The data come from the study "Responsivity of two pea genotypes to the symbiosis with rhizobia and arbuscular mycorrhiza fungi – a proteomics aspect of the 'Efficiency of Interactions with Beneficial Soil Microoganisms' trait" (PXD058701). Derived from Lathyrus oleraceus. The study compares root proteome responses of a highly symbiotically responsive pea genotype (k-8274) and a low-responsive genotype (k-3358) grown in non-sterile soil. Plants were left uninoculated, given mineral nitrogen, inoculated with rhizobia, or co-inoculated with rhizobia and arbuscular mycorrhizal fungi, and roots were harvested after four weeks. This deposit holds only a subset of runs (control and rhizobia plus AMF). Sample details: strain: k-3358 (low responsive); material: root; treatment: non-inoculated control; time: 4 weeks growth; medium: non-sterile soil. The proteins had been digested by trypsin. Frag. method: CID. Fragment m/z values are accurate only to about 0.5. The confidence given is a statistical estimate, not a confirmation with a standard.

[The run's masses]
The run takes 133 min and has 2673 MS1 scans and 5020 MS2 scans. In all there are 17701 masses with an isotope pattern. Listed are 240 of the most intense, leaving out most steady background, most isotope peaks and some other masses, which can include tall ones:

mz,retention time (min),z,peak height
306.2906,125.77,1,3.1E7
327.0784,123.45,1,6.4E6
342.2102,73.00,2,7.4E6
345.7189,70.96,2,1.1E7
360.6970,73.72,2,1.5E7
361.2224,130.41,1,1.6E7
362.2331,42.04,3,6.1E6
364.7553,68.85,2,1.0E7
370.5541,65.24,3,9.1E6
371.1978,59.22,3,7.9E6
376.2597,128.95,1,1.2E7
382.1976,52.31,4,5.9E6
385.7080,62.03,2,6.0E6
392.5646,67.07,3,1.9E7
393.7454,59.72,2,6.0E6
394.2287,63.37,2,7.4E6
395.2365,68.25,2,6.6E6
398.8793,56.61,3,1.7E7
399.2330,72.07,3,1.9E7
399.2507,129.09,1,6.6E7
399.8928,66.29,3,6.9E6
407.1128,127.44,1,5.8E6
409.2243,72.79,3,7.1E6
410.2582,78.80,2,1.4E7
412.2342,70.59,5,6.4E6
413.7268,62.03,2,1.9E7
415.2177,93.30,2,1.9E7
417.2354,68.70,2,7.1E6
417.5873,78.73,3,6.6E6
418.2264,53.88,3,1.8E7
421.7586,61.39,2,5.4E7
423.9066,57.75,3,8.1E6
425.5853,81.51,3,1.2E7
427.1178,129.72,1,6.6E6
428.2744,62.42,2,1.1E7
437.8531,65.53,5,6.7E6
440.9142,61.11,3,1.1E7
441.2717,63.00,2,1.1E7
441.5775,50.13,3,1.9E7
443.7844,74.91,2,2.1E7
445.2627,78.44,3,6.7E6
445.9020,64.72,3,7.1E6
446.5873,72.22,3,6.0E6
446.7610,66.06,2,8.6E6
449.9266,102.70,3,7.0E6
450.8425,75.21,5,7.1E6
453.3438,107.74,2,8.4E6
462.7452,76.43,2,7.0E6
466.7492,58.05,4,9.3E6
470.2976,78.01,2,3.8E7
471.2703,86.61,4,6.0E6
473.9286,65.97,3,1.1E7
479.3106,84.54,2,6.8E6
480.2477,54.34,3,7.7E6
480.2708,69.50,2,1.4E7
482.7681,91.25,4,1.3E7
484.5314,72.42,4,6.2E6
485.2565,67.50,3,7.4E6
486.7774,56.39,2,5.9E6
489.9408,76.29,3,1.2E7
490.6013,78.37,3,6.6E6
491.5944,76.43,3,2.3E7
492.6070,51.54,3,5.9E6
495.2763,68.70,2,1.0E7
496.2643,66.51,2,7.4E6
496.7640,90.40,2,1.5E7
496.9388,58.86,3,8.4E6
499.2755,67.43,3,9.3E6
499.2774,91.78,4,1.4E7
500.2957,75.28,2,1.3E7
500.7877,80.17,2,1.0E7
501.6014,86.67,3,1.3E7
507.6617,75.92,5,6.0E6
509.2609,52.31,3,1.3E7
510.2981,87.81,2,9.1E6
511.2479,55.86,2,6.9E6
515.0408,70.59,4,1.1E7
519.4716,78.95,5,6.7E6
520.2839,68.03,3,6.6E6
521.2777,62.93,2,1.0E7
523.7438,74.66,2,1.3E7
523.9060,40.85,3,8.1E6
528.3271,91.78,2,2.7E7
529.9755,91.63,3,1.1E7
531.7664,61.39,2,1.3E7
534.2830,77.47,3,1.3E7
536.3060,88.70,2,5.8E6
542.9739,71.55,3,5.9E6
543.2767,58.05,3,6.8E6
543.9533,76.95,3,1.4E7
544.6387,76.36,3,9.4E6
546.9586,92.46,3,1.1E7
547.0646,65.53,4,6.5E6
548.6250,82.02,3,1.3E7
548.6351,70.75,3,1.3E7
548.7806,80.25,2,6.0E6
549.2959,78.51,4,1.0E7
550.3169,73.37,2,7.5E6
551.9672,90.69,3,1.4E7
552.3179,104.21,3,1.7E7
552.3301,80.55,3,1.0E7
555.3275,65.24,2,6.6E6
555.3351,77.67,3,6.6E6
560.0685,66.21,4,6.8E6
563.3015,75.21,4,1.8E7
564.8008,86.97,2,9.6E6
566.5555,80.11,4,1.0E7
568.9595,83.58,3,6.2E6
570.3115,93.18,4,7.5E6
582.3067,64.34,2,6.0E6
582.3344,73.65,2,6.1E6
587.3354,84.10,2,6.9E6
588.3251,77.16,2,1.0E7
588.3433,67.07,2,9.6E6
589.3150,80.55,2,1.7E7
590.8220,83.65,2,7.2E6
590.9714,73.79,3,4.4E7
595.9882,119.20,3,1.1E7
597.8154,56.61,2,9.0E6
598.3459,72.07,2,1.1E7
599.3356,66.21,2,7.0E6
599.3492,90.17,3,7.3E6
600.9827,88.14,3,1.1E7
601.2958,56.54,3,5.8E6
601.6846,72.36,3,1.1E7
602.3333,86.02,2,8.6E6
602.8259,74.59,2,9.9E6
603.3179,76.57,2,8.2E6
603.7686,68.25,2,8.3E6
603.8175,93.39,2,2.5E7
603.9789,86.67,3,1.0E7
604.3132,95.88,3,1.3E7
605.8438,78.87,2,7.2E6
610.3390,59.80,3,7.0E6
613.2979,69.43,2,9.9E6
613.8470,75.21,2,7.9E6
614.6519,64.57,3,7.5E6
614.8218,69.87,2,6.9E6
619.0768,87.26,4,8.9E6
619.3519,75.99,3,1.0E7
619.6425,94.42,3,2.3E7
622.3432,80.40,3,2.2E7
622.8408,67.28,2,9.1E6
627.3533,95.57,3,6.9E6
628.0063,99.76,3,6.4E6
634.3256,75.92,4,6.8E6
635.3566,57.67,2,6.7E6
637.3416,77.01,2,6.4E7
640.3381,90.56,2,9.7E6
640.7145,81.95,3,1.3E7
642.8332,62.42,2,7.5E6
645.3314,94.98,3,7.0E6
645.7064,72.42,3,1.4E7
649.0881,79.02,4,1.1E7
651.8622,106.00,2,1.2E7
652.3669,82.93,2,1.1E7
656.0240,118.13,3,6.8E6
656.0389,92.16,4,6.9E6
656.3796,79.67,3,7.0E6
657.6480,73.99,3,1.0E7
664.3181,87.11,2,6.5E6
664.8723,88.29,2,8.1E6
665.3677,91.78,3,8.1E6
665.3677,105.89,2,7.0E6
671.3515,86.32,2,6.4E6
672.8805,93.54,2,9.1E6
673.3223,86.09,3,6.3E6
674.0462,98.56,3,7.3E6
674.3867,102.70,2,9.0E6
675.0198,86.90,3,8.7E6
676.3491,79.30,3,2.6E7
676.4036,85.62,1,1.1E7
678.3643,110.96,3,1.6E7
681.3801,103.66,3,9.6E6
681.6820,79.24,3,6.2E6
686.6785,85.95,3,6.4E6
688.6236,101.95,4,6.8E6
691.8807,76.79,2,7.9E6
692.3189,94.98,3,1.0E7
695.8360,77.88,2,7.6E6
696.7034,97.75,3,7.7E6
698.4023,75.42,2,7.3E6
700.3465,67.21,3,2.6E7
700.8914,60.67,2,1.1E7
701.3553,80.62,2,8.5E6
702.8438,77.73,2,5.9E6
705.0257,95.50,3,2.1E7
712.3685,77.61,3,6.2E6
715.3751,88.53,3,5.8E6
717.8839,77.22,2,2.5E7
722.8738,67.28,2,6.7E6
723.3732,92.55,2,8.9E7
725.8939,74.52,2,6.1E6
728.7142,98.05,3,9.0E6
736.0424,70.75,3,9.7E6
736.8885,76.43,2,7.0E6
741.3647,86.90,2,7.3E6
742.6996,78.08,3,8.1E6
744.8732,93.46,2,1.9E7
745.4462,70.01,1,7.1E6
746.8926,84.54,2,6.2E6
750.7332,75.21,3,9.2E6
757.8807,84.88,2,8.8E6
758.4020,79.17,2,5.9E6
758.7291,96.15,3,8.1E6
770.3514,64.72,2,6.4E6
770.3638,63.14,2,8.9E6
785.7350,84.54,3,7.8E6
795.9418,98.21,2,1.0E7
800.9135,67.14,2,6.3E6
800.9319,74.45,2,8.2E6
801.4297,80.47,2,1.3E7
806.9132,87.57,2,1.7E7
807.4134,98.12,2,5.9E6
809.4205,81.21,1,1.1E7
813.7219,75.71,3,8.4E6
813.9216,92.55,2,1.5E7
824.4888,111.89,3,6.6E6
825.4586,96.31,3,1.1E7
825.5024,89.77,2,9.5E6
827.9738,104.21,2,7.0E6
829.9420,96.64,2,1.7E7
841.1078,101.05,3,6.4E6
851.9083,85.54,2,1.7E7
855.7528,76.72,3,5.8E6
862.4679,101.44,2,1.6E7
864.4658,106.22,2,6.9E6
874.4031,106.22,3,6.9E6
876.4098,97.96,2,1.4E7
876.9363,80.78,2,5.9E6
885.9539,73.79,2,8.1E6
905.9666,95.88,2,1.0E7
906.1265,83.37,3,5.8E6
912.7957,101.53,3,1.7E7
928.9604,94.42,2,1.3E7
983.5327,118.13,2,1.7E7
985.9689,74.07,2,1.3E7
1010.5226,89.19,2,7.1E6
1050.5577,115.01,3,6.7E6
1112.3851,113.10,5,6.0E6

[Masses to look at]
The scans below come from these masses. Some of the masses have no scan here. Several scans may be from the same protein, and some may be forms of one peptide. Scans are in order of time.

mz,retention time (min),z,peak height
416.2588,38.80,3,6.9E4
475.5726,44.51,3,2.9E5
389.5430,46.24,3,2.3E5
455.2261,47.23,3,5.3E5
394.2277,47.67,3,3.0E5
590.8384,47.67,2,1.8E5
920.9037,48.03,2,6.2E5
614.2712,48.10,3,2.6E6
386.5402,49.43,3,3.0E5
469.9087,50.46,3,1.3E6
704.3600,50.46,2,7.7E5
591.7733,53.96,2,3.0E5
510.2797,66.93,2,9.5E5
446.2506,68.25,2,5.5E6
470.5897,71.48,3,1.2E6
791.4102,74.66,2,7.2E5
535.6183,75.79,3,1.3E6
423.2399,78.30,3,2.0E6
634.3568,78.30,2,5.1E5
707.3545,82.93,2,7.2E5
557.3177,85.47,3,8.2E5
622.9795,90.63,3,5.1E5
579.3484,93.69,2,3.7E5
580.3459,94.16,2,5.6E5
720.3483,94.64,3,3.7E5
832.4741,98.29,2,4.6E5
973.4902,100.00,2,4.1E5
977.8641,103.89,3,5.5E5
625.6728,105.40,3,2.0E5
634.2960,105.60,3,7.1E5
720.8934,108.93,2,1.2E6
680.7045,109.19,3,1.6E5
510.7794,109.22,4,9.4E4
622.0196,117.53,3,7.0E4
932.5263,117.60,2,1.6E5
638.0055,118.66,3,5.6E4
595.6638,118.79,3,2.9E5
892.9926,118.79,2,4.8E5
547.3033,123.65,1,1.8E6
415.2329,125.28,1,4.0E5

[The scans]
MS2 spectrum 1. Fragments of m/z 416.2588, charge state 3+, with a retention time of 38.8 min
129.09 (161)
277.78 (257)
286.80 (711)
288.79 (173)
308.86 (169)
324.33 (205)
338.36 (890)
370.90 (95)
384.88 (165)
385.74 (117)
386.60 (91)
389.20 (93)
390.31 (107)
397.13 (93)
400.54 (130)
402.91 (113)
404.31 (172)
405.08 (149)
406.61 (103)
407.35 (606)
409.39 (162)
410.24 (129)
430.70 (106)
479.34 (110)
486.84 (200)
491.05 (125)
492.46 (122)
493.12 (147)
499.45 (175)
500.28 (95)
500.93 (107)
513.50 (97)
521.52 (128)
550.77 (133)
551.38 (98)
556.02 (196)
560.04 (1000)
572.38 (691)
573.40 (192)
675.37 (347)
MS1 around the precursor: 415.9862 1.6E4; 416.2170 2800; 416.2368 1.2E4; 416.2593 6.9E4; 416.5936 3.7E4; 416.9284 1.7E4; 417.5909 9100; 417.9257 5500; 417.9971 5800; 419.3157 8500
Fragment ions: 572.38: y5; 286.80: y5^2+; 384.88: y7^2+ +PV; 560.04: y10^2+ +HNV; 479.34: b4; 288.79: b5^2+ +P; 675.37: b6 +V; 338.36: b6^2+; 486.84: b9^2+ +PVT; 550.77: b10^2+ or y10-H2O^2+; 573.40: y5 M+1
Possible peptides:
  KHNVPVPVTKK (prob. 99%)

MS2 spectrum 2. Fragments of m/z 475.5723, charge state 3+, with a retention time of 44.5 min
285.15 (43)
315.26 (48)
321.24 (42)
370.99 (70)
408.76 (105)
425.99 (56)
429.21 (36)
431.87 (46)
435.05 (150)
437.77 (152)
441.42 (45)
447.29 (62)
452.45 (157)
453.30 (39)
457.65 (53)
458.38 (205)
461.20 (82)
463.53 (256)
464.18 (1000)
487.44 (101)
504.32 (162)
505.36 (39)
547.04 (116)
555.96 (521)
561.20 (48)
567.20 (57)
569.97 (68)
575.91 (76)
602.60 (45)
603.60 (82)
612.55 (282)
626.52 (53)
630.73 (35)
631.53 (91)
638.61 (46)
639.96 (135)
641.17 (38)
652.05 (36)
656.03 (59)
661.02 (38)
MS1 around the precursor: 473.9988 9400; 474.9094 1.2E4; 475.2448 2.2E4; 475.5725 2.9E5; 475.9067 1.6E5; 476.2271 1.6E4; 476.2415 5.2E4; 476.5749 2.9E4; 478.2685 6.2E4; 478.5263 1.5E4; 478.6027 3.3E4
Fragment ions: 504.32: y5; 321.24: y6^2+ +H; 487.44: y9^2+ +FNA; 555.96: y10^2+ +H; 612.55: y11^2+ +L; 408.76: y11^3+; 656.03: y12^2+ +S; 437.77: y12^3+; 315.26: b3 +NSL; 461.20: b8^2+; 575.91: b11^2+ +SAA; 639.96: b12^2+ +Q; 452.45: b8-H2O^2+ or b4; 505.36: y5 M+1
Possible peptides:
  NSLHFNAHSAAQK (prob. 99%)

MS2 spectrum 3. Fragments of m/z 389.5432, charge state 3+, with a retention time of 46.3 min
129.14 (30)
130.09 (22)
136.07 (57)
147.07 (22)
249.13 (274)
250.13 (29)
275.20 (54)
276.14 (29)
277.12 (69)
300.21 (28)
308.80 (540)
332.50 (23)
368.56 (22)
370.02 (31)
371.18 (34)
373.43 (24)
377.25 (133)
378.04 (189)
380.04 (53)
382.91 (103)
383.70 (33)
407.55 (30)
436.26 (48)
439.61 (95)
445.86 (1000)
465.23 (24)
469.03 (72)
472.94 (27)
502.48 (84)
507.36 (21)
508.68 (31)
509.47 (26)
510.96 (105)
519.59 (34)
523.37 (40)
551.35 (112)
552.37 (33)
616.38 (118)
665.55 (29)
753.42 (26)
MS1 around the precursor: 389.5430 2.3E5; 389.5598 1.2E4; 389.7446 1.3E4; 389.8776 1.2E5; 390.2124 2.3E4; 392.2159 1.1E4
Fragment ions: 147.07: y1 +K; 616.38: y5; 308.80: y5^2+; 753.42: y6 +H; 377.25: y6^2+; 445.86: y7^2+ +H; 277.12: b2 +YI; 551.35: b4 +HH; 510.96: b8^2+; 129.14: y1-H2O; 249.13: a2; 552.37: b4 M+1
Possible peptides:
  YIHHPQIMK (prob. 99%)

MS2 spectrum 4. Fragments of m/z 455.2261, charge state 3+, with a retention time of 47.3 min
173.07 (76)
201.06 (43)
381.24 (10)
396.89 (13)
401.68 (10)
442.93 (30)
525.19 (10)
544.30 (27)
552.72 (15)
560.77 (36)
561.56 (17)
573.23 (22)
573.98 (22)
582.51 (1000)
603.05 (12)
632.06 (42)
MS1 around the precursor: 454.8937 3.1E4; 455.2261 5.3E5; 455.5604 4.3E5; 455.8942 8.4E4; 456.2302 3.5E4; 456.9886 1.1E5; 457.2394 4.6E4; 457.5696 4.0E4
Fragment ions: 544.30: y4; 582.51: y9^2+; 632.06: y10^2+ +V; 173.07: a2
Possible peptides:
  TVNREGYYYAK (prob. 99%)

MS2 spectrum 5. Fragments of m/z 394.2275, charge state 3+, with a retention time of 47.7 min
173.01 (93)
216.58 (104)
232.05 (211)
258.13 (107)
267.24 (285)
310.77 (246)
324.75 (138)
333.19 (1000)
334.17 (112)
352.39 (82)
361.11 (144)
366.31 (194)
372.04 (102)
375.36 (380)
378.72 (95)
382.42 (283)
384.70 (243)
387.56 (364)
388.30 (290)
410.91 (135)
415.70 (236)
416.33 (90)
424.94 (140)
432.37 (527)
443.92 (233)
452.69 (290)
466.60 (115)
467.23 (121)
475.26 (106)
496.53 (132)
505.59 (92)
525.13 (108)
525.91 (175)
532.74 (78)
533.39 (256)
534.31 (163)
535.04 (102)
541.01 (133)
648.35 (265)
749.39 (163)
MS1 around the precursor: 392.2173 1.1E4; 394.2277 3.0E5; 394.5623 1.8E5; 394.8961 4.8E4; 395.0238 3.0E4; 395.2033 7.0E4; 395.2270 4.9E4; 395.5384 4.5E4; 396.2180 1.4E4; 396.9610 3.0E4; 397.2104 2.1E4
Fragment ions: 232.05: y2 +GR; 333.19: y3 +T; 432.37: y4 +V; 533.39: y5 +T; 267.24: y5^2+; 452.69: y9^2+; 648.35: b6; 324.75: b6^2+; 749.39: b7 +T; 375.36: b7^2+; 424.94: b8^2+ +V; 475.26: b9^2+ +T; 366.31: b7-H2O^2+
Possible peptides:
  LYKGSVTVTGR (prob. 99%)

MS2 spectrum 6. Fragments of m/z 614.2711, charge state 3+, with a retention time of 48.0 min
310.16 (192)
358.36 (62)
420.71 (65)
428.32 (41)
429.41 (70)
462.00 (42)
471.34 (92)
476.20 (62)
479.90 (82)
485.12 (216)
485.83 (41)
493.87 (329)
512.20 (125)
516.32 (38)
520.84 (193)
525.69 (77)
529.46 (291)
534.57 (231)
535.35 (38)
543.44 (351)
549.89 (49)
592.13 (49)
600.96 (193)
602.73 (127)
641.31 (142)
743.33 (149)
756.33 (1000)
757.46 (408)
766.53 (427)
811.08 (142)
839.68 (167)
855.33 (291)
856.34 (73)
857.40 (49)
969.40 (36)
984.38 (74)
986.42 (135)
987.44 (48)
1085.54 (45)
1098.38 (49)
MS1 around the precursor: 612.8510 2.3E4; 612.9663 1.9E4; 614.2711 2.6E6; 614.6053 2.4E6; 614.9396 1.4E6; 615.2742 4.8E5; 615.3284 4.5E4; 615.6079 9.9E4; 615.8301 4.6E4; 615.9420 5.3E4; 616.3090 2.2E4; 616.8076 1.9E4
Fragment ions: 310.16: y2 +YK; 512.20: y4 +SD; 641.31: y5 +E; 756.33: y6 +D; 855.33: y7 +V; 428.32: y7^2+; 984.38: y8 +E; 1098.38: y9 +N; 549.89: y9^2+; 811.08: y14^2+; 839.68: y15^2+ +G; 516.32: b5; 743.33: b7 +QV; 857.40: b8 +N; 429.41: b8^2+; 986.42: b9 +E; 493.87: b9^2+; 1085.54: b10 +V; 543.44: b10^2+; 600.96: b11^2+ +D; 766.53: b14^2+ +ESD; 969.40: b9-NH3; 485.12: b9-H2O^2+ or b9-NH3^2+; 757.46: y6 M+1; 856.34: y7 M+1; 987.44: b9 M+1
Possible peptides:
  YGGTHQVNEVDESDYK (prob. 99%)

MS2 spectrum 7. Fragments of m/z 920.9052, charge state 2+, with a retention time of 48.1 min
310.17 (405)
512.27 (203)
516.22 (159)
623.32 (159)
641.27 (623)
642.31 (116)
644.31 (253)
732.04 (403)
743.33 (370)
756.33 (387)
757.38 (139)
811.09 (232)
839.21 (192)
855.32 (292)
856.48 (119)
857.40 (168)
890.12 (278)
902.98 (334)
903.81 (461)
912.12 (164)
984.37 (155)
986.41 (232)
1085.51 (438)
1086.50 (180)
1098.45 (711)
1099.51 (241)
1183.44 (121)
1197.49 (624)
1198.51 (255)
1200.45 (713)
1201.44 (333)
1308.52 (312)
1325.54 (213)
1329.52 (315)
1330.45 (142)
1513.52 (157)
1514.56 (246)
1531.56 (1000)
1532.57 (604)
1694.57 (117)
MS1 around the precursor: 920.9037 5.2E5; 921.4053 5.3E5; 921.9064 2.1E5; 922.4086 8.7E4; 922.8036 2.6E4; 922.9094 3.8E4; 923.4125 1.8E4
The same neutral mass as scan 6, in a different charge state and at about the same time. The peaks in common include that scan's y2, y4, y5, y6, y7, y8, y9 and y14^2+.
Fragment ions: 310.17: y2 +YK; 512.27: y4 +SD; 641.27: y5 +E; 756.33: y6 +D; 855.32: y7 +V; 984.37: y8 +E; 1098.45: y9 +N; 1197.49: y10 +V; 1325.54: y11 +Q; 732.04: y12^2+ +H; 811.09: y14^2+ +GT; 516.22: b5; 644.31: b6 +Q; 743.33: b7 +V; 857.40: b8 +N; 986.41: b9 +E; 1085.51: b10 +V; 1200.45: b11 +D; 1329.52: b12 +E; 1531.56: b14 +SD; 1694.57: b15 +Y; 623.32: y5-H2O; 1308.52: y11-NH3; 1183.44: b11-NH3; 1513.52: b14-H2O; 1514.56: b14-NH3; 912.12: prec-H2O^2+; 642.31: y5 M+1; 757.38: y6 M+1; 856.48: y7 M+1; 1086.50: b10 M+1; 1099.51: y9 M+1; 1198.51: y10 M+1; 1201.44: b11 M+1; 1330.45: b12 M+1; 1532.57: b14 M+1
Possible peptides:
  YGGTHQVNEVDESDYK (prob. 99%)

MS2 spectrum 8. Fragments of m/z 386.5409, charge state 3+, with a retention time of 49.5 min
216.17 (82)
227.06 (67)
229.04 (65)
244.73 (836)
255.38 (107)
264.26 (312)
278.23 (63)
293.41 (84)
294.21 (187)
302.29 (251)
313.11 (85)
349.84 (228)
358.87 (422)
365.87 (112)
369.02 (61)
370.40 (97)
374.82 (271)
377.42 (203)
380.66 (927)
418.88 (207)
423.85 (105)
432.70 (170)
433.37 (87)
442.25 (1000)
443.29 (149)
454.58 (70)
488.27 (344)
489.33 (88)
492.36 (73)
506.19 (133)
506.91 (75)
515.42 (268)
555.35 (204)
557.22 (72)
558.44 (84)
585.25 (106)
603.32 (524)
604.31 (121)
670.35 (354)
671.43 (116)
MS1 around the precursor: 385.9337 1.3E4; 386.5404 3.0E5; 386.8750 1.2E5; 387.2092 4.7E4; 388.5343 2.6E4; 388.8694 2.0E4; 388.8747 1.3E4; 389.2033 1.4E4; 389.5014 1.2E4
Fragment ions: none made
Possible peptides: no peptide assigned

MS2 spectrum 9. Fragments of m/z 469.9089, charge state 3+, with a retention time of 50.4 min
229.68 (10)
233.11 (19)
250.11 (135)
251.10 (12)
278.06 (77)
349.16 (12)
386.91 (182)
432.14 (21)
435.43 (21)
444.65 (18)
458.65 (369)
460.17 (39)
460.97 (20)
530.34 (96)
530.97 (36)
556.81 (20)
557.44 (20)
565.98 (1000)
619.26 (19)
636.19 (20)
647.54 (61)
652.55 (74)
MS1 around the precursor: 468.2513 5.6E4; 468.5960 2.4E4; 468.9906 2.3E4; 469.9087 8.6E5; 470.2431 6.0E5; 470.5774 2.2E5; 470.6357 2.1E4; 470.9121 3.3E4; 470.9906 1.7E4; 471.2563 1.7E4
Fragment ions: 458.65: y4; 557.44: y5 +V; 386.91: y7^2+ +SK; 530.34: y10^2+ +DGD; 565.98: y11^2+ +A; 647.54: y12^2+ +Y; 432.14: y12^3+; 278.06: b2 +NY; 636.19: b6; 435.43: y8-H2O^2+; 250.11: a2
Possible peptides:
  NYADGDSKVPLTK (prob. 99%)

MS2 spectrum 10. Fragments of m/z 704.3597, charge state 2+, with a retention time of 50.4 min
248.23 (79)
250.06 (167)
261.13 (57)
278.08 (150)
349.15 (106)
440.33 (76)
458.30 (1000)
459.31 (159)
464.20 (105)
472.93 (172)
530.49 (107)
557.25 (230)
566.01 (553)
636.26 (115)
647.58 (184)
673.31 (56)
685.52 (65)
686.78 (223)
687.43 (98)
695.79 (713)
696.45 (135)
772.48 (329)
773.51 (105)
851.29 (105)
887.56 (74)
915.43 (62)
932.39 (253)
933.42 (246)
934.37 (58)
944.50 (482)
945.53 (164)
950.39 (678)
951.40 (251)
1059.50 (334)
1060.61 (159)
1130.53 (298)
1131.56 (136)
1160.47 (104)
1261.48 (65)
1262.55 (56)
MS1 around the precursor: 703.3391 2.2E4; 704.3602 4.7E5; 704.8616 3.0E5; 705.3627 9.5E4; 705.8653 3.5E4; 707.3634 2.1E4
Same neutral mass as scan 9, at another charge and at about the same time. Shared peaks include scan 9's b2, b6, y4, y5, y10^2+, y11^2+ and y12^2+.
Fragment ions: 248.23: y2 +TK; 458.30: y4 +PL; 557.25: y5 +V; 685.52: y6 +K; 772.48: y7 +S; 887.56: y8 +D; 944.50: y9 +G; 472.93: y9^2+; 1059.50: y10 +D; 530.49: y10^2+; 1130.53: y11 +A; 566.01: y11^2+; 647.58: y12^2+ +Y; 278.08: b2 +NY; 349.15: b3 +A; 464.20: b4 +D; 636.26: b6 +GD; 851.29: b8 +SK; 950.39: b9 +V; 1160.47: b11 +PL; 1261.48: b12 +T; 440.33: y4-H2O; 261.13: b2-NH3; 932.39: b9-H2O; 250.06: a2; 695.79: prec-H2O^2+; 459.31: y4 M+1; 773.51: y7 M+1; 945.53: y9 M+1; 951.40: b9 M+1; 1060.61: y10 M+1; 1131.56: y11 M+1; 1262.55: b12 M+1
Possible peptides:
  NYADGDSKVPLTK (prob. 99%)

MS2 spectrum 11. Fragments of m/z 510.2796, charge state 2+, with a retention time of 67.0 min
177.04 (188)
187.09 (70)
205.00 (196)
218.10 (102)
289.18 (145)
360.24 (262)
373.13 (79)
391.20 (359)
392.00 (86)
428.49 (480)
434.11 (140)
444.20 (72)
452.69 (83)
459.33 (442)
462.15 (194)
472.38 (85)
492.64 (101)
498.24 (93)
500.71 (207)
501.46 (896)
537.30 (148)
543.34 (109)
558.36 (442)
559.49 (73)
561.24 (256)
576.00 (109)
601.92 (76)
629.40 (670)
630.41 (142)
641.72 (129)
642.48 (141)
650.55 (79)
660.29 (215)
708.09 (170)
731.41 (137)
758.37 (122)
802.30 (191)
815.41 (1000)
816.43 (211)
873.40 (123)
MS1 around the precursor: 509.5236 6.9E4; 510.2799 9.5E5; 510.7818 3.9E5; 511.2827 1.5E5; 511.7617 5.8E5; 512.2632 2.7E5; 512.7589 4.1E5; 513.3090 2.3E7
Fragment ions: 218.10: y2 +AK; 289.18: y3 +A; 360.24: y4 +A; 459.33: y5 +V; 558.36: y6 +V; 629.40: y7 +A; 758.37: y8 +E; 815.41: y9 +G; 205.00: b2 +GF; 391.20: b4 +GE; 462.15: b5 +A; 561.24: b6 +V; 660.29: b7 +V; 731.41: b8 +A; 802.30: b9 +A; 873.40: b10 +A; 187.09: b2-H2O; 373.13: b4-H2O; 444.20: b5-H2O; 543.34: b6-H2O; 177.04: a2; 501.46: prec-H2O^2+; 392.00: b4 M+1; 559.49: y6 M+1; 630.41: y7 M+1; 816.43: y9 M+1
Possible peptides:
  GFGEAVVAAAK (prob. 99%)

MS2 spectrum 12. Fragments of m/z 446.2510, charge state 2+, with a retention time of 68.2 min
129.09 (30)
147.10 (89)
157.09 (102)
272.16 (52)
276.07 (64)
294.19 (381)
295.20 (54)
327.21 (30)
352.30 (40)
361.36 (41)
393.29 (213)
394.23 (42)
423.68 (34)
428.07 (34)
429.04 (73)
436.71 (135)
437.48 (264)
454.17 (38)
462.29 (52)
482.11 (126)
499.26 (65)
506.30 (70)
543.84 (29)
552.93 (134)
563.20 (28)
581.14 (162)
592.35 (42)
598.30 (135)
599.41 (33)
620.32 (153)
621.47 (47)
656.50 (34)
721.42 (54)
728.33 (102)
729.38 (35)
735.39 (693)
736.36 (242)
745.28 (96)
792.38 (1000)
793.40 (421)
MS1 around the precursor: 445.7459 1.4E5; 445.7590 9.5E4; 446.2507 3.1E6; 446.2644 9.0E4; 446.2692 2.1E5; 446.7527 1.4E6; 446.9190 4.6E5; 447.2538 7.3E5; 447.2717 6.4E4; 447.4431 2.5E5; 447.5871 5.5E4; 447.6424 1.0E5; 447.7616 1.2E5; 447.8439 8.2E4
Fragment ions: 147.10: y1 +K; 294.19: y2 +F; 393.29: y3 +V; 506.30: y4 +L; 620.32: y5 +N; 735.39: y6 +D; 792.38: y7 +G; 157.09: b2 +VG; 272.16: b3 +D; 499.26: b5 +NL; 598.30: b6 +V; 745.28: b7 +F; 276.07: y2-H2O; 728.33: b7-NH3; 437.48: prec-H2O^2+; 394.23: y3 M+1; 599.41: b6 M+1; 621.47: y5 M+1; 729.38: b7-NH3 M+1; 736.36: y6 M+1; 793.40: y7 M+1
Possible peptides:
  VGDNLVFK (prob. 99%)

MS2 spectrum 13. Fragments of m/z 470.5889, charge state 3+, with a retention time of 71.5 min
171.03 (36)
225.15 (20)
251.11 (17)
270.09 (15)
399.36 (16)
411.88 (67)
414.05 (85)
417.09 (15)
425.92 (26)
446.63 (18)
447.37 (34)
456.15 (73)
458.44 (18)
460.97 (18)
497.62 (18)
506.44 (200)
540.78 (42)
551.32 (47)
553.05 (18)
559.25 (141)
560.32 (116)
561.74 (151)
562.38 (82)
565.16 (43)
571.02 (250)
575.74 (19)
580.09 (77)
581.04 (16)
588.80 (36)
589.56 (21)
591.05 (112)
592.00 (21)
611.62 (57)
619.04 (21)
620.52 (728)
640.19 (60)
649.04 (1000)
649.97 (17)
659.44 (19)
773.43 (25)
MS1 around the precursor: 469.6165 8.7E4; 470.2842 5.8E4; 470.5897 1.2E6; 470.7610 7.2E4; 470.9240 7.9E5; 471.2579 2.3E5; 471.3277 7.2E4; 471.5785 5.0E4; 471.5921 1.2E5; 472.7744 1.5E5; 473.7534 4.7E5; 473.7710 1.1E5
Fragment ions: 773.43: y6; 506.44: y8^2+ +TH; 571.02: y9^2+ +E; 620.52: y10^2+ +V; 414.05: y10^3+; 649.04: y11^2+ +G; 171.03: b2 +LG; 425.92: b8^2+; 561.74: y9-H2O^2+
Possible peptides:
  LGVETHNVINWK (prob. 99%)

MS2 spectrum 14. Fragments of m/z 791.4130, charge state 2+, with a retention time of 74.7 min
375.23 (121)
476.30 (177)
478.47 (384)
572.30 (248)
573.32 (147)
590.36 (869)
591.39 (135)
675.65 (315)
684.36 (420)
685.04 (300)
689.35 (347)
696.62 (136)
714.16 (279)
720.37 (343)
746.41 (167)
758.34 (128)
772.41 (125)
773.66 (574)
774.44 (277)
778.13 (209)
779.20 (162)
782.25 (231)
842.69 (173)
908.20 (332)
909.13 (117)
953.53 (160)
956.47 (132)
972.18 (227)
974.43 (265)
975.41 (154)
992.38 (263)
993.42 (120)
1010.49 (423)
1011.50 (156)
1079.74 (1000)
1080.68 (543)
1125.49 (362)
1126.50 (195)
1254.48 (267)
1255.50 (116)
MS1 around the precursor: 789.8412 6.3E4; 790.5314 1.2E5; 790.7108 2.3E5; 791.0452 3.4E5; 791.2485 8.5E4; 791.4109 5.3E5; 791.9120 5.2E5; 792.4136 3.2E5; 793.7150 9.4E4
Fragment ions: 375.23: y3 +TVR; 476.30: y4 +T; 590.36: y5 +N; 689.35: y6 +V; 953.53: y8 +YT; 1010.49: y9 +G; 1125.49: y10 +D; 1254.48: y11 +E; 684.36: y12^2+ +L; 572.30: b5; 992.38: b9; 772.41: y7-H2O; 974.43: b9-H2O; 782.25: prec-H2O^2+; 591.39: y5 M+1; 975.41: b9-H2O M+1; 993.42: b9 M+1; 1011.50: y9 M+1; 1126.50: y10 M+1; 1255.50: y11 M+1
Possible peptides:
  TLLEDGYTVNTTVR (prob. 99%)

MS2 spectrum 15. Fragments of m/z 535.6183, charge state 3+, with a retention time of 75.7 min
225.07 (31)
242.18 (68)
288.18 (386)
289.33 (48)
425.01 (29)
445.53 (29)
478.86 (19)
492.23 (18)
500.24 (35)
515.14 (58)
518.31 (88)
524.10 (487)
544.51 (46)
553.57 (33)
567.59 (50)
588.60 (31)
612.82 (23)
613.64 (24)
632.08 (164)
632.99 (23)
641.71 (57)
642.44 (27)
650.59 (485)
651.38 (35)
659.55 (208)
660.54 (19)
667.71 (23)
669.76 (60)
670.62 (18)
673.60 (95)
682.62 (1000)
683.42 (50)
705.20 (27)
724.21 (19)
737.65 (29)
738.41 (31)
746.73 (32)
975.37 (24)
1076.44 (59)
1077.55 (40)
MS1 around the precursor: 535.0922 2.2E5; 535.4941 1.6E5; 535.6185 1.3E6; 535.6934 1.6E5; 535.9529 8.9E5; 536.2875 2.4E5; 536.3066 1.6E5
Fragment ions: 288.18: y2 +LR; 500.24: y4 +PD; 588.60: y10^2+; 632.08: y11^2+ +S; 682.62: y12^2+ +T; 242.18: b2 +LQ; 553.57: b10^2+; 659.55: b12^2+ +PD; 673.60: y12-H2O^2+; 225.07: b2-NH3; 650.59: b12-H2O^2+
Possible peptides:
  LQTSFGSDRIPDLR (prob. 99%)

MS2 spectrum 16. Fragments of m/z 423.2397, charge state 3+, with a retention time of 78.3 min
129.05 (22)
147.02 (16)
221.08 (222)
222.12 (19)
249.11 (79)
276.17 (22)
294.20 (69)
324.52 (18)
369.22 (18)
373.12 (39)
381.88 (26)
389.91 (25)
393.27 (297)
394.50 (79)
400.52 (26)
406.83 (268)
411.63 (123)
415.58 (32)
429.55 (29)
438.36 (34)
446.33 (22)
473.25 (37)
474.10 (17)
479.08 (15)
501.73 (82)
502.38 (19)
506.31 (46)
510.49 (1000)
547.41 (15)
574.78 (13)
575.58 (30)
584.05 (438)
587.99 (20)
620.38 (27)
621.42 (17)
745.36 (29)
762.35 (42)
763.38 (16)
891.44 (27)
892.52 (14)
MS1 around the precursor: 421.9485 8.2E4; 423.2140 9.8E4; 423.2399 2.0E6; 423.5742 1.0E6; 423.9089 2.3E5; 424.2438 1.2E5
Compared with scan 12, the neutral mass is about 376.21 Da heavier. The peaks in common include scan 12's y2, y3, y4 and y5.
Fragment ions: 294.20: y2 +FK; 393.27: y3 +V; 506.31: y4 +L; 620.38: y5 +N; 891.44: y8 +VGD; 446.33: y8^2+; 510.49: y9^2+ +K; 584.05: y10^2+ +F; 249.11: b2 +TF; 762.35: b7; 381.88: b7^2+; 438.36: b8^2+ +L; 129.05: y1-H2O; 276.17: y2-H2O; 745.36: b7-NH3; 221.08: a2; 501.73: y9-NH3^2+ or y9-H2O^2+; 763.38: b7 M+1; 892.52: y8 M+1
Possible peptides:
  TFKVGDNLVFK (prob. 99%)

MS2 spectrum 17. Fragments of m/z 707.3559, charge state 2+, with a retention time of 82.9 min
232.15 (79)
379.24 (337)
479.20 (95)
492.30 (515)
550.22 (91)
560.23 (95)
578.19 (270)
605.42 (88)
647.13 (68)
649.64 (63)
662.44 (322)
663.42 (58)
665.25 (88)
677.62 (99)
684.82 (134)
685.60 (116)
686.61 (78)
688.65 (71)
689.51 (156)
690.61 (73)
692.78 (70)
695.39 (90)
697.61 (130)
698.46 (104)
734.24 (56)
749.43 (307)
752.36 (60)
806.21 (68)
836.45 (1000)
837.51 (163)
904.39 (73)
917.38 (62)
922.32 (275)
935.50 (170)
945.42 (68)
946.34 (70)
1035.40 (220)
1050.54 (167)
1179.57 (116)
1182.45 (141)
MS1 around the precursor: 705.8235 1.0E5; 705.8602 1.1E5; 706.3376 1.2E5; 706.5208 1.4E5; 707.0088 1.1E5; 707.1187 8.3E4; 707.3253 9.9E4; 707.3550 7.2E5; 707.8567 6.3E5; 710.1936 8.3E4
Fragment ions: 232.15: y2 +GR; 379.24: y3 +F; 492.30: y4 +I; 605.42: y5 +I; 662.44: y6 +G; 749.43: y7 +S; 836.45: y8 +S; 935.50: y9 +V; 1050.54: y10 +D; 1179.57: y11 +E; 479.20: b4; 578.19: b5 +V; 665.25: b6 +S; 752.36: b7 +S; 922.32: b9 +GI; 1035.40: b10 +I; 1182.45: b11 +F; 917.38: y9-H2O; 560.23: b5-H2O; 647.13: b6-H2O; 734.24: b7-H2O; 904.39: b9-H2O; 550.22: a5; 663.42: y6 M+1; 837.51: y8 M+1
Possible peptides:
  YAEDVSSGIIFGR (prob. 99%)

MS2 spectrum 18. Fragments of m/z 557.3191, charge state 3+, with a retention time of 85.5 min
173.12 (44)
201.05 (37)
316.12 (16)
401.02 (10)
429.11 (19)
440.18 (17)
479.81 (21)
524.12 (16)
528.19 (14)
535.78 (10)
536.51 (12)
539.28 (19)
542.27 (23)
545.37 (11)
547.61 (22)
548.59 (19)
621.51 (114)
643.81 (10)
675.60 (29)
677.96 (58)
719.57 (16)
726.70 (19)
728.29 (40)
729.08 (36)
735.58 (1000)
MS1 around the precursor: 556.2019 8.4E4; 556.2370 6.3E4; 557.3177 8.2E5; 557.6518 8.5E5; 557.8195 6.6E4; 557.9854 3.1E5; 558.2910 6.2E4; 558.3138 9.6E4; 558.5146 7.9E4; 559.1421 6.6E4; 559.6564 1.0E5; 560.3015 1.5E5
Fragment ions: 479.81: y9^2+; 621.51: y12^2+ +IGL; 677.96: y13^2+ +I; 735.58: y14^2+ +D; 201.05: b2 +SI; 542.27: b5 +DII; 173.12: a2
Possible peptides:
  SIDIIGLGTGPELEKK (prob. 90%)

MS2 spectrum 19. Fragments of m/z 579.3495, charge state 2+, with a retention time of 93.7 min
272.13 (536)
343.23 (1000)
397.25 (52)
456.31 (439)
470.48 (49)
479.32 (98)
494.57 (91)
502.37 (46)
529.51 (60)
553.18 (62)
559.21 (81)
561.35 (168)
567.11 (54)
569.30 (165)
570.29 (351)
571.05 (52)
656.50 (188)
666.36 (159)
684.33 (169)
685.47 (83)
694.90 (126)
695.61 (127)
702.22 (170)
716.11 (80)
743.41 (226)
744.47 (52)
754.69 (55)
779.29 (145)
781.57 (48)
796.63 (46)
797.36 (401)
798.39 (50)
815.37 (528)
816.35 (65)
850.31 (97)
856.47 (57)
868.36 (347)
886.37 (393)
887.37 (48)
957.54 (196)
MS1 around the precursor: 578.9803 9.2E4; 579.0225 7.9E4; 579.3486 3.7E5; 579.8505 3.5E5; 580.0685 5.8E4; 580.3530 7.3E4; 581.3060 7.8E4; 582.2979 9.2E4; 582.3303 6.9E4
Fragment ions: 272.13: y2 +PR; 343.23: y3 +A; 456.31: y4 +I; 569.30: y5 +L; 656.50: y6 +S; 743.41: y7 +S; 856.47: y8 +L; 957.54: y9 +T; 479.32: y9^2+; 502.37: b5; 702.22: b7 +SL; 815.37: b8 +I; 886.37: b9 +A; 397.25: b4-H2O; 684.33: b7-H2O; 797.36: b8-H2O; 561.35: a6; 570.29: prec-H2O^2+; 685.47: b7-H2O M+1; 744.47: y7 M+1; 798.39: b8-H2O M+1; 816.35: b8 M+1; 887.37: b9 M+1
Possible peptides:
  SITLSSLIAPR (prob. 99%)

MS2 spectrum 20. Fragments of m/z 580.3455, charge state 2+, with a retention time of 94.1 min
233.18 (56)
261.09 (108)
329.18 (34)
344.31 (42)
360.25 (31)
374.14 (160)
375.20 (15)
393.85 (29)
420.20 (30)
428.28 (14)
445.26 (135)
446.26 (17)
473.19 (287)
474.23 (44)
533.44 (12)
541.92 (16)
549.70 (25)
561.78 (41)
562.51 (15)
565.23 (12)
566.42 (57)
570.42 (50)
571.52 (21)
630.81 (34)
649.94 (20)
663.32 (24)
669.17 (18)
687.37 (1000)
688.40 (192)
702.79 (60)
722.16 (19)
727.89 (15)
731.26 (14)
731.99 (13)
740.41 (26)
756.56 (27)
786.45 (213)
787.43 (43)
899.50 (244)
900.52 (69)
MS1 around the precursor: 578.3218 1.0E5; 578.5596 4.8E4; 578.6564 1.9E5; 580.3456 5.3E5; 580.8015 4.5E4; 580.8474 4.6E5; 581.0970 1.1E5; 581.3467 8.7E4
Fragment ions: 420.20: y4; 687.37: y7 +PGL; 344.31: y7^2+; 786.45: y8 +V; 393.85: y8^2+; 899.50: y9 +I; 261.09: b2 +FL; 374.14: b3 +I; 473.19: b4 +V; 570.42: b5 +P; 740.41: b7 +GL; 233.18: a2; 445.26: a4; 375.20: b3 M+1; 474.23: b4 M+1; 571.52: b5 M+1; 688.40: y7 M+1; 787.43: y8 M+1
Possible peptides:
  FLIVPGLTSGR (prob. 99%)

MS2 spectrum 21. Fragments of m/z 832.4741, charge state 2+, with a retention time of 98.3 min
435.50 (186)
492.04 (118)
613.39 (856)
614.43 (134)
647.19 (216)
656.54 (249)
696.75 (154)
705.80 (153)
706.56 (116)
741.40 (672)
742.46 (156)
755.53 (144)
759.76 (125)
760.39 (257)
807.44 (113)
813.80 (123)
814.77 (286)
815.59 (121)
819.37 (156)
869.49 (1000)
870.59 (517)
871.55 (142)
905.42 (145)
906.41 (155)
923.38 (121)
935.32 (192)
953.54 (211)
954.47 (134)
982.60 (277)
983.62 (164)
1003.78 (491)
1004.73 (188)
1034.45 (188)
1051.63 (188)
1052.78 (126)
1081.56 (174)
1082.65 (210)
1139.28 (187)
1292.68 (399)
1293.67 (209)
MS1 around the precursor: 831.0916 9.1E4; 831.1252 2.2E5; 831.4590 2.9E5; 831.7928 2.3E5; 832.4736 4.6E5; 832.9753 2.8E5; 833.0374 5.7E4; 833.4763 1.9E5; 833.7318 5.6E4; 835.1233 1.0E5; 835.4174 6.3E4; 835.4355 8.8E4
Fragment ions: 613.39: y5; 741.40: y6 +Q; 953.54: y8 +LV; 1082.65: y9 +E; 1292.68: y11 +PI; 923.38: b9; 1051.63: b10 +Q; 807.44: b8-NH3; 905.42: b9-H2O; 906.41: b9-NH3; 1034.45: b10-NH3; 614.43: y5 M+1; 742.46: y6 M+1; 954.47: y8 M+1; 1052.78: b10 M+1; 1293.67: y11 M+1
Possible peptides:
  INGSPIELVQPDILR (prob. 90%)

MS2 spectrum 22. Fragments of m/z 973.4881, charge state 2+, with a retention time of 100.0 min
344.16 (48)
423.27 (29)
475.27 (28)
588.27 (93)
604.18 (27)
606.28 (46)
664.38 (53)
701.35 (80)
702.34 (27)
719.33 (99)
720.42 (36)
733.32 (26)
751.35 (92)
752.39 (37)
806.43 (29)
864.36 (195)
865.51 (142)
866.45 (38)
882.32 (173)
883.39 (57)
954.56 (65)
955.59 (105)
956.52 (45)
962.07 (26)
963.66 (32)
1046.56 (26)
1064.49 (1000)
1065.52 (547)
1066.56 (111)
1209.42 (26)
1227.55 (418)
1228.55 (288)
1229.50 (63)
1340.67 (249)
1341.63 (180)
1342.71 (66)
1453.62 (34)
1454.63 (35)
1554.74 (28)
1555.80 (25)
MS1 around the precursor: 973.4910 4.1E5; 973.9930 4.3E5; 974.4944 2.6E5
Fragment ions: 423.27: y3 +TFR; 664.38: y6 +AGL; 1064.49: y10; 1227.55: y11 +Y; 1340.67: y12 +L; 1453.62: y13 +I; 1554.74: y14 +T; 606.28: b5; 719.33: b6 +L; 882.32: b7 +Y; 1046.56: y10-H2O; 1209.42: y11-H2O; 588.27: b5-H2O; 701.35: b6-H2O; 864.36: b7-H2O; 720.42: b6 M+1; 883.39: b7 M+1; 1065.52: y10 M+1; 1228.55: y11 M+1; 1341.63: y12 M+1; 1454.63: y13 M+1; 1555.80: y14 M+1
Possible peptides:
  MPYTILYPSSEAGLTFR (prob. 99%)

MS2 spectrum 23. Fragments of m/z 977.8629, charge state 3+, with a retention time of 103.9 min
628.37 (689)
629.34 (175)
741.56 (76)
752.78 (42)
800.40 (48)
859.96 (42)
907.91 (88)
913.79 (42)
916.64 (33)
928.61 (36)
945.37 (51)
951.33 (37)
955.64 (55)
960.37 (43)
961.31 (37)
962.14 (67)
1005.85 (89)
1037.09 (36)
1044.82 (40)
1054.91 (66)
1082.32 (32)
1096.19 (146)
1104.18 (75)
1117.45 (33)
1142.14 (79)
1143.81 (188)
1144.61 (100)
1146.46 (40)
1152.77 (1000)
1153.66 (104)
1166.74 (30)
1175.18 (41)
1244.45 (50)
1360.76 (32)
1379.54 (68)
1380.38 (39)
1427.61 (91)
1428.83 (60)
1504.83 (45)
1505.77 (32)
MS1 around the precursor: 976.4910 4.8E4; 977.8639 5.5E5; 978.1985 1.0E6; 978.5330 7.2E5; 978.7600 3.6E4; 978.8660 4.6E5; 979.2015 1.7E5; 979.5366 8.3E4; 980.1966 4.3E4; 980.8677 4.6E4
Fragment ions: 628.37: y6; 741.56: y7 +I; 1427.61: y13; 1504.83: b16; 1096.19: b22^2+; 1152.77: b23^2+ +I; 1379.54: b28^2+; 1143.81: b23-H2O^2+; 629.34: y6 M+1; 1505.77: b16 M+1
Possible peptides:
  VFAGGKPVSFTAASLAPEFQNAIPSGLVR (prob. 90%)

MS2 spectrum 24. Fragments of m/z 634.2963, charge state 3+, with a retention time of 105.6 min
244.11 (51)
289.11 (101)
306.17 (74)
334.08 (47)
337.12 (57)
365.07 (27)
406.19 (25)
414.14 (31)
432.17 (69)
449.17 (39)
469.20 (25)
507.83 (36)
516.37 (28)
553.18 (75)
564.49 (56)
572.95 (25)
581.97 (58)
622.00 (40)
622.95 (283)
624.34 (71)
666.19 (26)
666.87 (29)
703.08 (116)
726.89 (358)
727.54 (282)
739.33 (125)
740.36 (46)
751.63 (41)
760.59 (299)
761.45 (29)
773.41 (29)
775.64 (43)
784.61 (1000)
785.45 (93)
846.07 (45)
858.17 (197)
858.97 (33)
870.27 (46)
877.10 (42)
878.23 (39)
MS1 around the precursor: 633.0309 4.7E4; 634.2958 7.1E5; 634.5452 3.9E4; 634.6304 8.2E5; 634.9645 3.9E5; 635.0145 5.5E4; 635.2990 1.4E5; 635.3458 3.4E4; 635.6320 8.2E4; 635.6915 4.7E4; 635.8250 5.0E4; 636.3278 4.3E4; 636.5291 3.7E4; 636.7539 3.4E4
Fragment ions: 406.19: y3 +MQK; 553.18: y4 +F; 624.34: y5 +A; 739.33: y6 +D; 870.27: y7 +M; 726.89: y12^2+; 784.61: y13^2+ +D; 858.17: y14^2+ +F; 334.08: b2 +WF; 449.17: b3 +D; 516.37: b8^2+; 306.17: a2; 740.36: y6 M+1
Possible peptides:
  WFDPLRESMDAFMQK (prob. 99%)

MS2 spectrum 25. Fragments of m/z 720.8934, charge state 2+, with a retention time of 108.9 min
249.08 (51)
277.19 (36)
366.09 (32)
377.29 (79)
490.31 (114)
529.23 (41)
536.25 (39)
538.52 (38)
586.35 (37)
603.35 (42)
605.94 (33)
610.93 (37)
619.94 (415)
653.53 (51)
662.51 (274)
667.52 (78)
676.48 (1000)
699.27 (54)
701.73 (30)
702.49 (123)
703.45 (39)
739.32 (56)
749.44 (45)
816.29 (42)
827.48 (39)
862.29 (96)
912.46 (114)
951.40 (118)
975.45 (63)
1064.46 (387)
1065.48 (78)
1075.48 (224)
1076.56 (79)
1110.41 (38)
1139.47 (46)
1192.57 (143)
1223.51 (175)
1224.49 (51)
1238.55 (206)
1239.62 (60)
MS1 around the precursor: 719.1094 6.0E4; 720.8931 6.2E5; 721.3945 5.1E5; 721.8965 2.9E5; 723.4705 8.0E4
Fragment ions: 366.09: y3 +YIA; 529.23: y4 +Y; 739.32: y6 +PI; 951.40: y8 +PD; 1064.46: y9 +L; 1192.57: y10 +K; 249.08: b2 +TF; 377.29: b3 +K; 490.31: b4 +L; 702.49: b6 +PD; 912.46: b8 +PI; 1075.48: b9 +Y; 1238.55: b10 +Y; 619.94: b10^2+; 676.48: b11^2+ +I; 703.45: b6 M+1; 1065.48: y9 M+1; 1076.56: b9 M+1; 1239.62: b10 M+1
Possible peptides:
  TFKLPDPIYYIA (prob. 99%)

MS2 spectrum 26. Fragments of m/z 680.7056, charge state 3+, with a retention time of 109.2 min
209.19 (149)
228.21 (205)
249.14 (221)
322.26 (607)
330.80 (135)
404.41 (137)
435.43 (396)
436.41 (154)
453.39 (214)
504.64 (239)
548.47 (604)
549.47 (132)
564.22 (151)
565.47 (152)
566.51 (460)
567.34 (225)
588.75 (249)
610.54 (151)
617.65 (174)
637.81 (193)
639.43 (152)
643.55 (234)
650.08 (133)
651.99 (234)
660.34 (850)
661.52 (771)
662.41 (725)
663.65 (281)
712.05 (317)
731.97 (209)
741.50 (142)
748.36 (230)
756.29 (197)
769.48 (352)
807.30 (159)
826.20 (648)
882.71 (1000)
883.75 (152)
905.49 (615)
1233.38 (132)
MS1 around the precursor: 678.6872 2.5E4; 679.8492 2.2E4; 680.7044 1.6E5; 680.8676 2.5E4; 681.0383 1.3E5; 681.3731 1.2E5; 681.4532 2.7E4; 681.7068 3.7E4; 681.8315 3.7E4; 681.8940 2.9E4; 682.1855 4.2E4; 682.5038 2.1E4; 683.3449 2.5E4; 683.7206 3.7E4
Fragment ions: 660.34: y5; 807.30: y6 +F; 404.41: y6^2+; 504.64: y8^2+ +SL; 643.55: y10^2+ +YD; 712.05: y11^2+ +H; 769.48: y12^2+ +D; 826.20: y13^2+ +L; 882.71: y14^2+ +I; 588.75: y14^3+; 1233.38: b10; 617.65: b10^2+; 249.14: a2; 330.80: y5^2+ or y8-H2O^3+
Possible peptides:
  LYILDHYDSLFPFLRK (prob. 95%)

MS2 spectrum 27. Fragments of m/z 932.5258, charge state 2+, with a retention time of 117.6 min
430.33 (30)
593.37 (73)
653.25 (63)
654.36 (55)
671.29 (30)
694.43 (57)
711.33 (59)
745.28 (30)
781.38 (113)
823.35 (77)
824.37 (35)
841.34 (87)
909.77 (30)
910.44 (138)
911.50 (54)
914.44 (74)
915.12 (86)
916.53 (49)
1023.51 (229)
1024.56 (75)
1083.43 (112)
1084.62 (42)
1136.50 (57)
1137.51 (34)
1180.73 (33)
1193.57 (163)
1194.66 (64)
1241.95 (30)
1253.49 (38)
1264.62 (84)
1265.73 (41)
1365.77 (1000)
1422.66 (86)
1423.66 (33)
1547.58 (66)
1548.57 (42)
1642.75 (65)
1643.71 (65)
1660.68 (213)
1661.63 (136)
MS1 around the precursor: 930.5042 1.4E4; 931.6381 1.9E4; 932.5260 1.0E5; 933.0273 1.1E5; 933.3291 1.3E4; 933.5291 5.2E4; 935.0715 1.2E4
Fragment ions: 430.33: y4; 593.37: y5 +Y; 694.43: y6 +T; 781.38: y7 +S; 910.44: y8 +E; 1023.51: y9 +I; 1136.50: y10 +I; 1193.57: y11 +G; 1264.62: y12 +A; 1422.66: y14 +SA; 671.29: b7; 841.34: b9 +GI; 1083.43: b11 +IE; 1547.58: b15; 1660.68: b16 +L; 653.25: b7-H2O; 711.33: b8-NH3; 823.35: b9-H2O; 1253.49: b13-H2O; 1642.75: b16-H2O; 911.50: y8 M+1; 1024.56: y9 M+1; 1084.62: b11 M+1; 1137.51: y10 M+1; 1194.66: y11 M+1; 1265.73: y12 M+1; 1423.66: y14 M+1; 1548.57: b15 M+1; 1661.63: b16 M+1
Possible peptides:
  NTLISAAGIIESTYLLGK (prob. 99%)

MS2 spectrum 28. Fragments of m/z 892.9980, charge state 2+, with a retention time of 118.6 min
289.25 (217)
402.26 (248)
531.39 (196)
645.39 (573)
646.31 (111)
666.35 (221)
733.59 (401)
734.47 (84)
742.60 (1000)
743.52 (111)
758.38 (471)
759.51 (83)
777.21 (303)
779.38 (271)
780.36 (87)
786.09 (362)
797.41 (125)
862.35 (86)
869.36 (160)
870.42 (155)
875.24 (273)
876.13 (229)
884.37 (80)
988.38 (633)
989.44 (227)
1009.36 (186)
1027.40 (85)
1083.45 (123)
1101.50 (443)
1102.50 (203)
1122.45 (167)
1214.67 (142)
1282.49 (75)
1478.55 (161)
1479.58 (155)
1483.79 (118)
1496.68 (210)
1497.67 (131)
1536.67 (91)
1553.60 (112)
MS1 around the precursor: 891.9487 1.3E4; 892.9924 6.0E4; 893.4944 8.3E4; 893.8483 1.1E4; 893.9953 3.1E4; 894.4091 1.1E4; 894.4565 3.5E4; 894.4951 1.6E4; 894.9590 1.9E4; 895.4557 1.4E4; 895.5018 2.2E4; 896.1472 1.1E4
Fragment ions: 289.25: y3 +GGR; 402.26: y4 +I; 531.39: y5 +E; 645.39: y6 +N; 758.38: y7 +L; 988.38: y9 +TE; 1101.50: y10 +L; 1214.67: y11 +L; 1483.79: y14 +PAT; 742.60: y14^2+; 786.09: y15^2+ +S; 797.41: b8; 1027.40: b10 +TE; 1496.68: b14; 869.36: y8-H2O; 733.59: y14-H2O^2+; 777.21: y15-H2O^2+; 666.35: b7-H2O; 779.38: b8-H2O; 1536.67: b15-NH3; 646.31: y6 M+1; 759.51: y7 M+1; 780.36: b8-H2O M+1; 989.44: y9 M+1; 1102.50: y10 M+1; 1497.67: b14 M+1
Possible peptides:
  TLSPATLLTELNEIGGR (prob. 90%)

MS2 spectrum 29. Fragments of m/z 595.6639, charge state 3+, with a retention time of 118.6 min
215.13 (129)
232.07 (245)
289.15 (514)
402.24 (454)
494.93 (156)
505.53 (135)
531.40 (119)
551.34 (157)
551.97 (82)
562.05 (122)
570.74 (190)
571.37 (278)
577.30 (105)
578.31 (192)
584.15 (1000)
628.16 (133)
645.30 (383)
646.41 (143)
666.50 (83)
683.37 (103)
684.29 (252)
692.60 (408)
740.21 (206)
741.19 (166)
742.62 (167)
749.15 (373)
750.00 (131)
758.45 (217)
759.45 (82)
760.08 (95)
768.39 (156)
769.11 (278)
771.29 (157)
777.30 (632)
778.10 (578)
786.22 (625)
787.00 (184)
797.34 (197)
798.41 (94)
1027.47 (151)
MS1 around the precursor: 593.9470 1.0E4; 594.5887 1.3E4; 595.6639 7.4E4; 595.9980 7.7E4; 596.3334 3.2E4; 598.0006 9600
The same neutral mass as scan 28, in a different charge state and at about the same time. Recurring here: scan 28's b10, y3, y4, y5, y6, y7, y14^2+ and y15^2+.
Fragment ions: 232.07: y2 +GR; 289.15: y3 +G; 402.24: y4 +I; 531.40: y5 +E; 645.30: y6 +N; 758.45: y7 +L; 494.93: y9^2+ +TE; 551.34: y10^2+ +L; 742.62: y14^2+; 786.22: y15^2+ +S; 215.13: b2 +TL; 571.37: b6; 684.29: b7 +L; 1027.47: b10 +LTE; 570.74: b11^2+ +L; 692.60: b13^2+ +NE; 749.15: b14^2+ +I; 777.30: b15^2+ +G; 666.50: b7-H2O; 505.53: b10-H2O^2+; 562.05: b11-H2O^2+; 683.37: b13-H2O^2+; 768.39: b15-H2O^2+; 628.16: b12^2+ or y6-NH3; 646.41: y6 M+1; 759.45: y7 M+1
Possible peptides:
  TLSPATLLTELNEIGGR (prob. 99%)

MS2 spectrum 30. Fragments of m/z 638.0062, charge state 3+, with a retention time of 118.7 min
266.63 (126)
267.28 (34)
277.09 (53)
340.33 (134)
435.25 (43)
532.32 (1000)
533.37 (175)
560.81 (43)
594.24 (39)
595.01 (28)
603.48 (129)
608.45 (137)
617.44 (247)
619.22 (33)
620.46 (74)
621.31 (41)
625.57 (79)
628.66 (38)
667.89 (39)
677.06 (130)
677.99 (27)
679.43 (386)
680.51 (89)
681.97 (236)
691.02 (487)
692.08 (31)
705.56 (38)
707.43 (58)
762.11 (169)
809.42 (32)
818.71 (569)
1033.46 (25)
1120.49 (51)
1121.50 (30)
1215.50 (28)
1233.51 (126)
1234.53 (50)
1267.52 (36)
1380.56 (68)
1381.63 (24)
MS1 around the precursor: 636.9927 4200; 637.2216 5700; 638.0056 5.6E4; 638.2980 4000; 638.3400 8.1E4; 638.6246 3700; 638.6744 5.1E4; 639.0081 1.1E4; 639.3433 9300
Compared with scan 26, this peptide measures about 128.10 Da lighter. Recurring here: scan 26's b10 and b10^2+. Moved by the same mass, divided by the ion's charge: that scan's y5 to 532.32 (y4 here), y6 to 679.43 (y5 here), y6^2+ to 340.33 (y5^2+ here), y12^2+ to 705.56 (y11^2+ here), y13^2+ to 762.11 (y12^2+ here).
Fragment ions: 435.25: y3 +FLR; 532.32: y4 +P; 266.63: y4^2+; 679.43: y5 +F; 340.33: y5^2+; 705.56: y11^2+; 762.11: y12^2+ +L; 818.71: y13^2+ +I; 277.09: b2 +LY; 1033.46: b8; 1120.49: b9 +S; 560.81: b9^2+; 1233.51: b10 +L; 617.44: b10^2+; 1380.56: b11 +F; 691.02: b11^2+; 809.42: y13-H2O^2+; 1215.50: b10-H2O; 608.45: b10-H2O^2+; 681.97: b11-H2O^2+; 533.37: y4 M+1; 680.51: y5 M+1; 1121.50: b9 M+1; 1234.53: b10 M+1; 1381.63: b11 M+1
Possible peptides:
  LYILDHYDSLFPFLR (prob. 99%)

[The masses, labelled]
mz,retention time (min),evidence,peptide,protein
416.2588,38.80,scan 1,KHNVPVPVTKK,argininosuccinate synthase (A0A9D4XBQ5)
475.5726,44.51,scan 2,NSLHFNAHSAAQK,loxN2
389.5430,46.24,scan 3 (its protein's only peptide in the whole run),YIHHPQIMK,PsN335 (rests on one peptide)
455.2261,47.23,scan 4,TVNREGYYYAK,Stem 28 kDa glycoprotein (A0A9D5AXI9)
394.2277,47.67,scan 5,LYKGSVTVTGR,argininosuccinate synthase (A0A9D4XBQ5)
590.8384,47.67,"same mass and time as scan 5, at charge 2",LYKGSVTVTGR,argininosuccinate synthase (A0A9D4XBQ5)
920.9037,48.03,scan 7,YGGTHQVNEVDESDYK,Phytocyanin domain-containing protein (A0A9D4XRA4)
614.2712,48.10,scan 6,YGGTHQVNEVDESDYK,Phytocyanin domain-containing protein (A0A9D4XRA4)
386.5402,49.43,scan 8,unlabelled,-
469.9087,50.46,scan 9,NYADGDSKVPLTK,Phytocyanin domain-containing protein (A0A9D4XRA4)
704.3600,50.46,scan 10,NYADGDSKVPLTK,Phytocyanin domain-containing protein (A0A9D4XRA4)
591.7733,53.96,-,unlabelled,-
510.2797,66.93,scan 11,GFGEAVVAAAK,Cytosol aminopeptidase domain-containing protein (A0A9D4X719)
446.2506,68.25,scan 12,VGDNLVFK,Phytocyanin domain-containing protein (A0A9D4XRA4)
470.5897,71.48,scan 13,LGVETHNVINWK,Stem 28 kDa glycoprotein (A0A9D5AXI9)
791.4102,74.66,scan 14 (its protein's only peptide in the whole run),TLLEDGYTVNTTVR,NAD-dependent epimerase/dehydratase domain-containing protein (A0A9D4XXX5) (rests on one peptide)
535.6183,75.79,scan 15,LQTSFGSDRIPDLR,Ribonuclease (A0A9D4WM19)
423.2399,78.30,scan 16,TFKVGDNLVFK,Phytocyanin domain-containing protein (A0A9D4XRA4)
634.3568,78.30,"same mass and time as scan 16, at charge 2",TFKVGDNLVFK,Phytocyanin domain-containing protein (A0A9D4XRA4)
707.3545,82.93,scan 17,YAEDVSSGIIFGR,Cytosol aminopeptidase domain-containing protein (A0A9D4X719)
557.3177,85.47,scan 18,SIDIIGLGTGPELEKK,Cytosol aminopeptidase domain-containing protein (A0A9D4X719)
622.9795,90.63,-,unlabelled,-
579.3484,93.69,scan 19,SITLSSLIAPR,Ribonuclease (A0A9D4WM19)
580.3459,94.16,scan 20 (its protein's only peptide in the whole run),FLIVPGLTSGR,Selenium-binding protein 2 (A0A9D5AFY2) (rests on one peptide)
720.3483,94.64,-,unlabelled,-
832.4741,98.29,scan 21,INGSPIELVQPDILR,40S ribosomal protein S16 (A0A9D4VFD8)
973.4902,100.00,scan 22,MPYTILYPSSEAGLTFR,loxN2
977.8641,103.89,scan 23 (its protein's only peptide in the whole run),VFAGGKPVSFTAASLAPEFQNAIPSGLVR,GDCSP (rests on one peptide)
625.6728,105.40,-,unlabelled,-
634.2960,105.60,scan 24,WFDPLRESMDAFMQK,argininosuccinate synthase (A0A9D4XBQ5)
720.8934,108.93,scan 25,TFKLPDPIYYIA,Stem 28 kDa glycoprotein (A0A9D5AXI9)
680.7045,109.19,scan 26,LYILDHYDSLFPFLRK,loxN2
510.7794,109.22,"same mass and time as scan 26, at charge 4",LYILDHYDSLFPFLRK,loxN2
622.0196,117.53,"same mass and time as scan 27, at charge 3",NTLISAAGIIESTYLLGK,loxN2
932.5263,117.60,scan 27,NTLISAAGIIESTYLLGK,loxN2
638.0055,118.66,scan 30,LYILDHYDSLFPFLR,loxN2
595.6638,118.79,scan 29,TLSPATLLTELNEIGGR,argininosuccinate synthase (A0A9D4XBQ5)
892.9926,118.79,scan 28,TLSPATLLTELNEIGGR,argininosuccinate synthase (A0A9D4XBQ5)
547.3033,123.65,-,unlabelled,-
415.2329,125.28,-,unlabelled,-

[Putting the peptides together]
- Scans 1, 5, 24, 28 and 29: 4 peptides of argininosuccinate synthase (KIW84_042023, A0A9D4XBQ5). These scans cover residues 240-250, 313-329, 395-409 and 422-432 of its 478 residues.
- Scans 2, 22, 26, 27 and 30: 5 peptides of Lipoxygenase (loxN2, Q14ST8). These scans cover residues 15-27, 392-407, 531-548 and 802-818 of its 826 residues.
- Scans 4, 13 and 25: 3 peptides of Stem 28 kDa glycoprotein (KIW84_045997, A0A9D5AXI9). These scans cover residues 54-65, 90-100 and 251-262 of its 262 residues.
- Scans 6, 7, 9, 10, 12 and 16: 4 peptides of Phytocyanin domain-containing protein (KIW84_046331, A0A9D4XRA4). These scans cover residues 46-72 and 82-94 of its 193 residues.
- Scans 11, 17 and 18: 3 peptides of Cytosol aminopeptidase domain-containing protein (KIW84_040262, A0A9D4X719). These scans cover residues 167-177, 231-246 and 249-261 of its 574 residues.
- Scans 15 and 19: 2 peptides of Ribonuclease (KIW84_051821, A0A9D4WM19). These scans cover residues 43-53 and 682-695 of its 989 residues.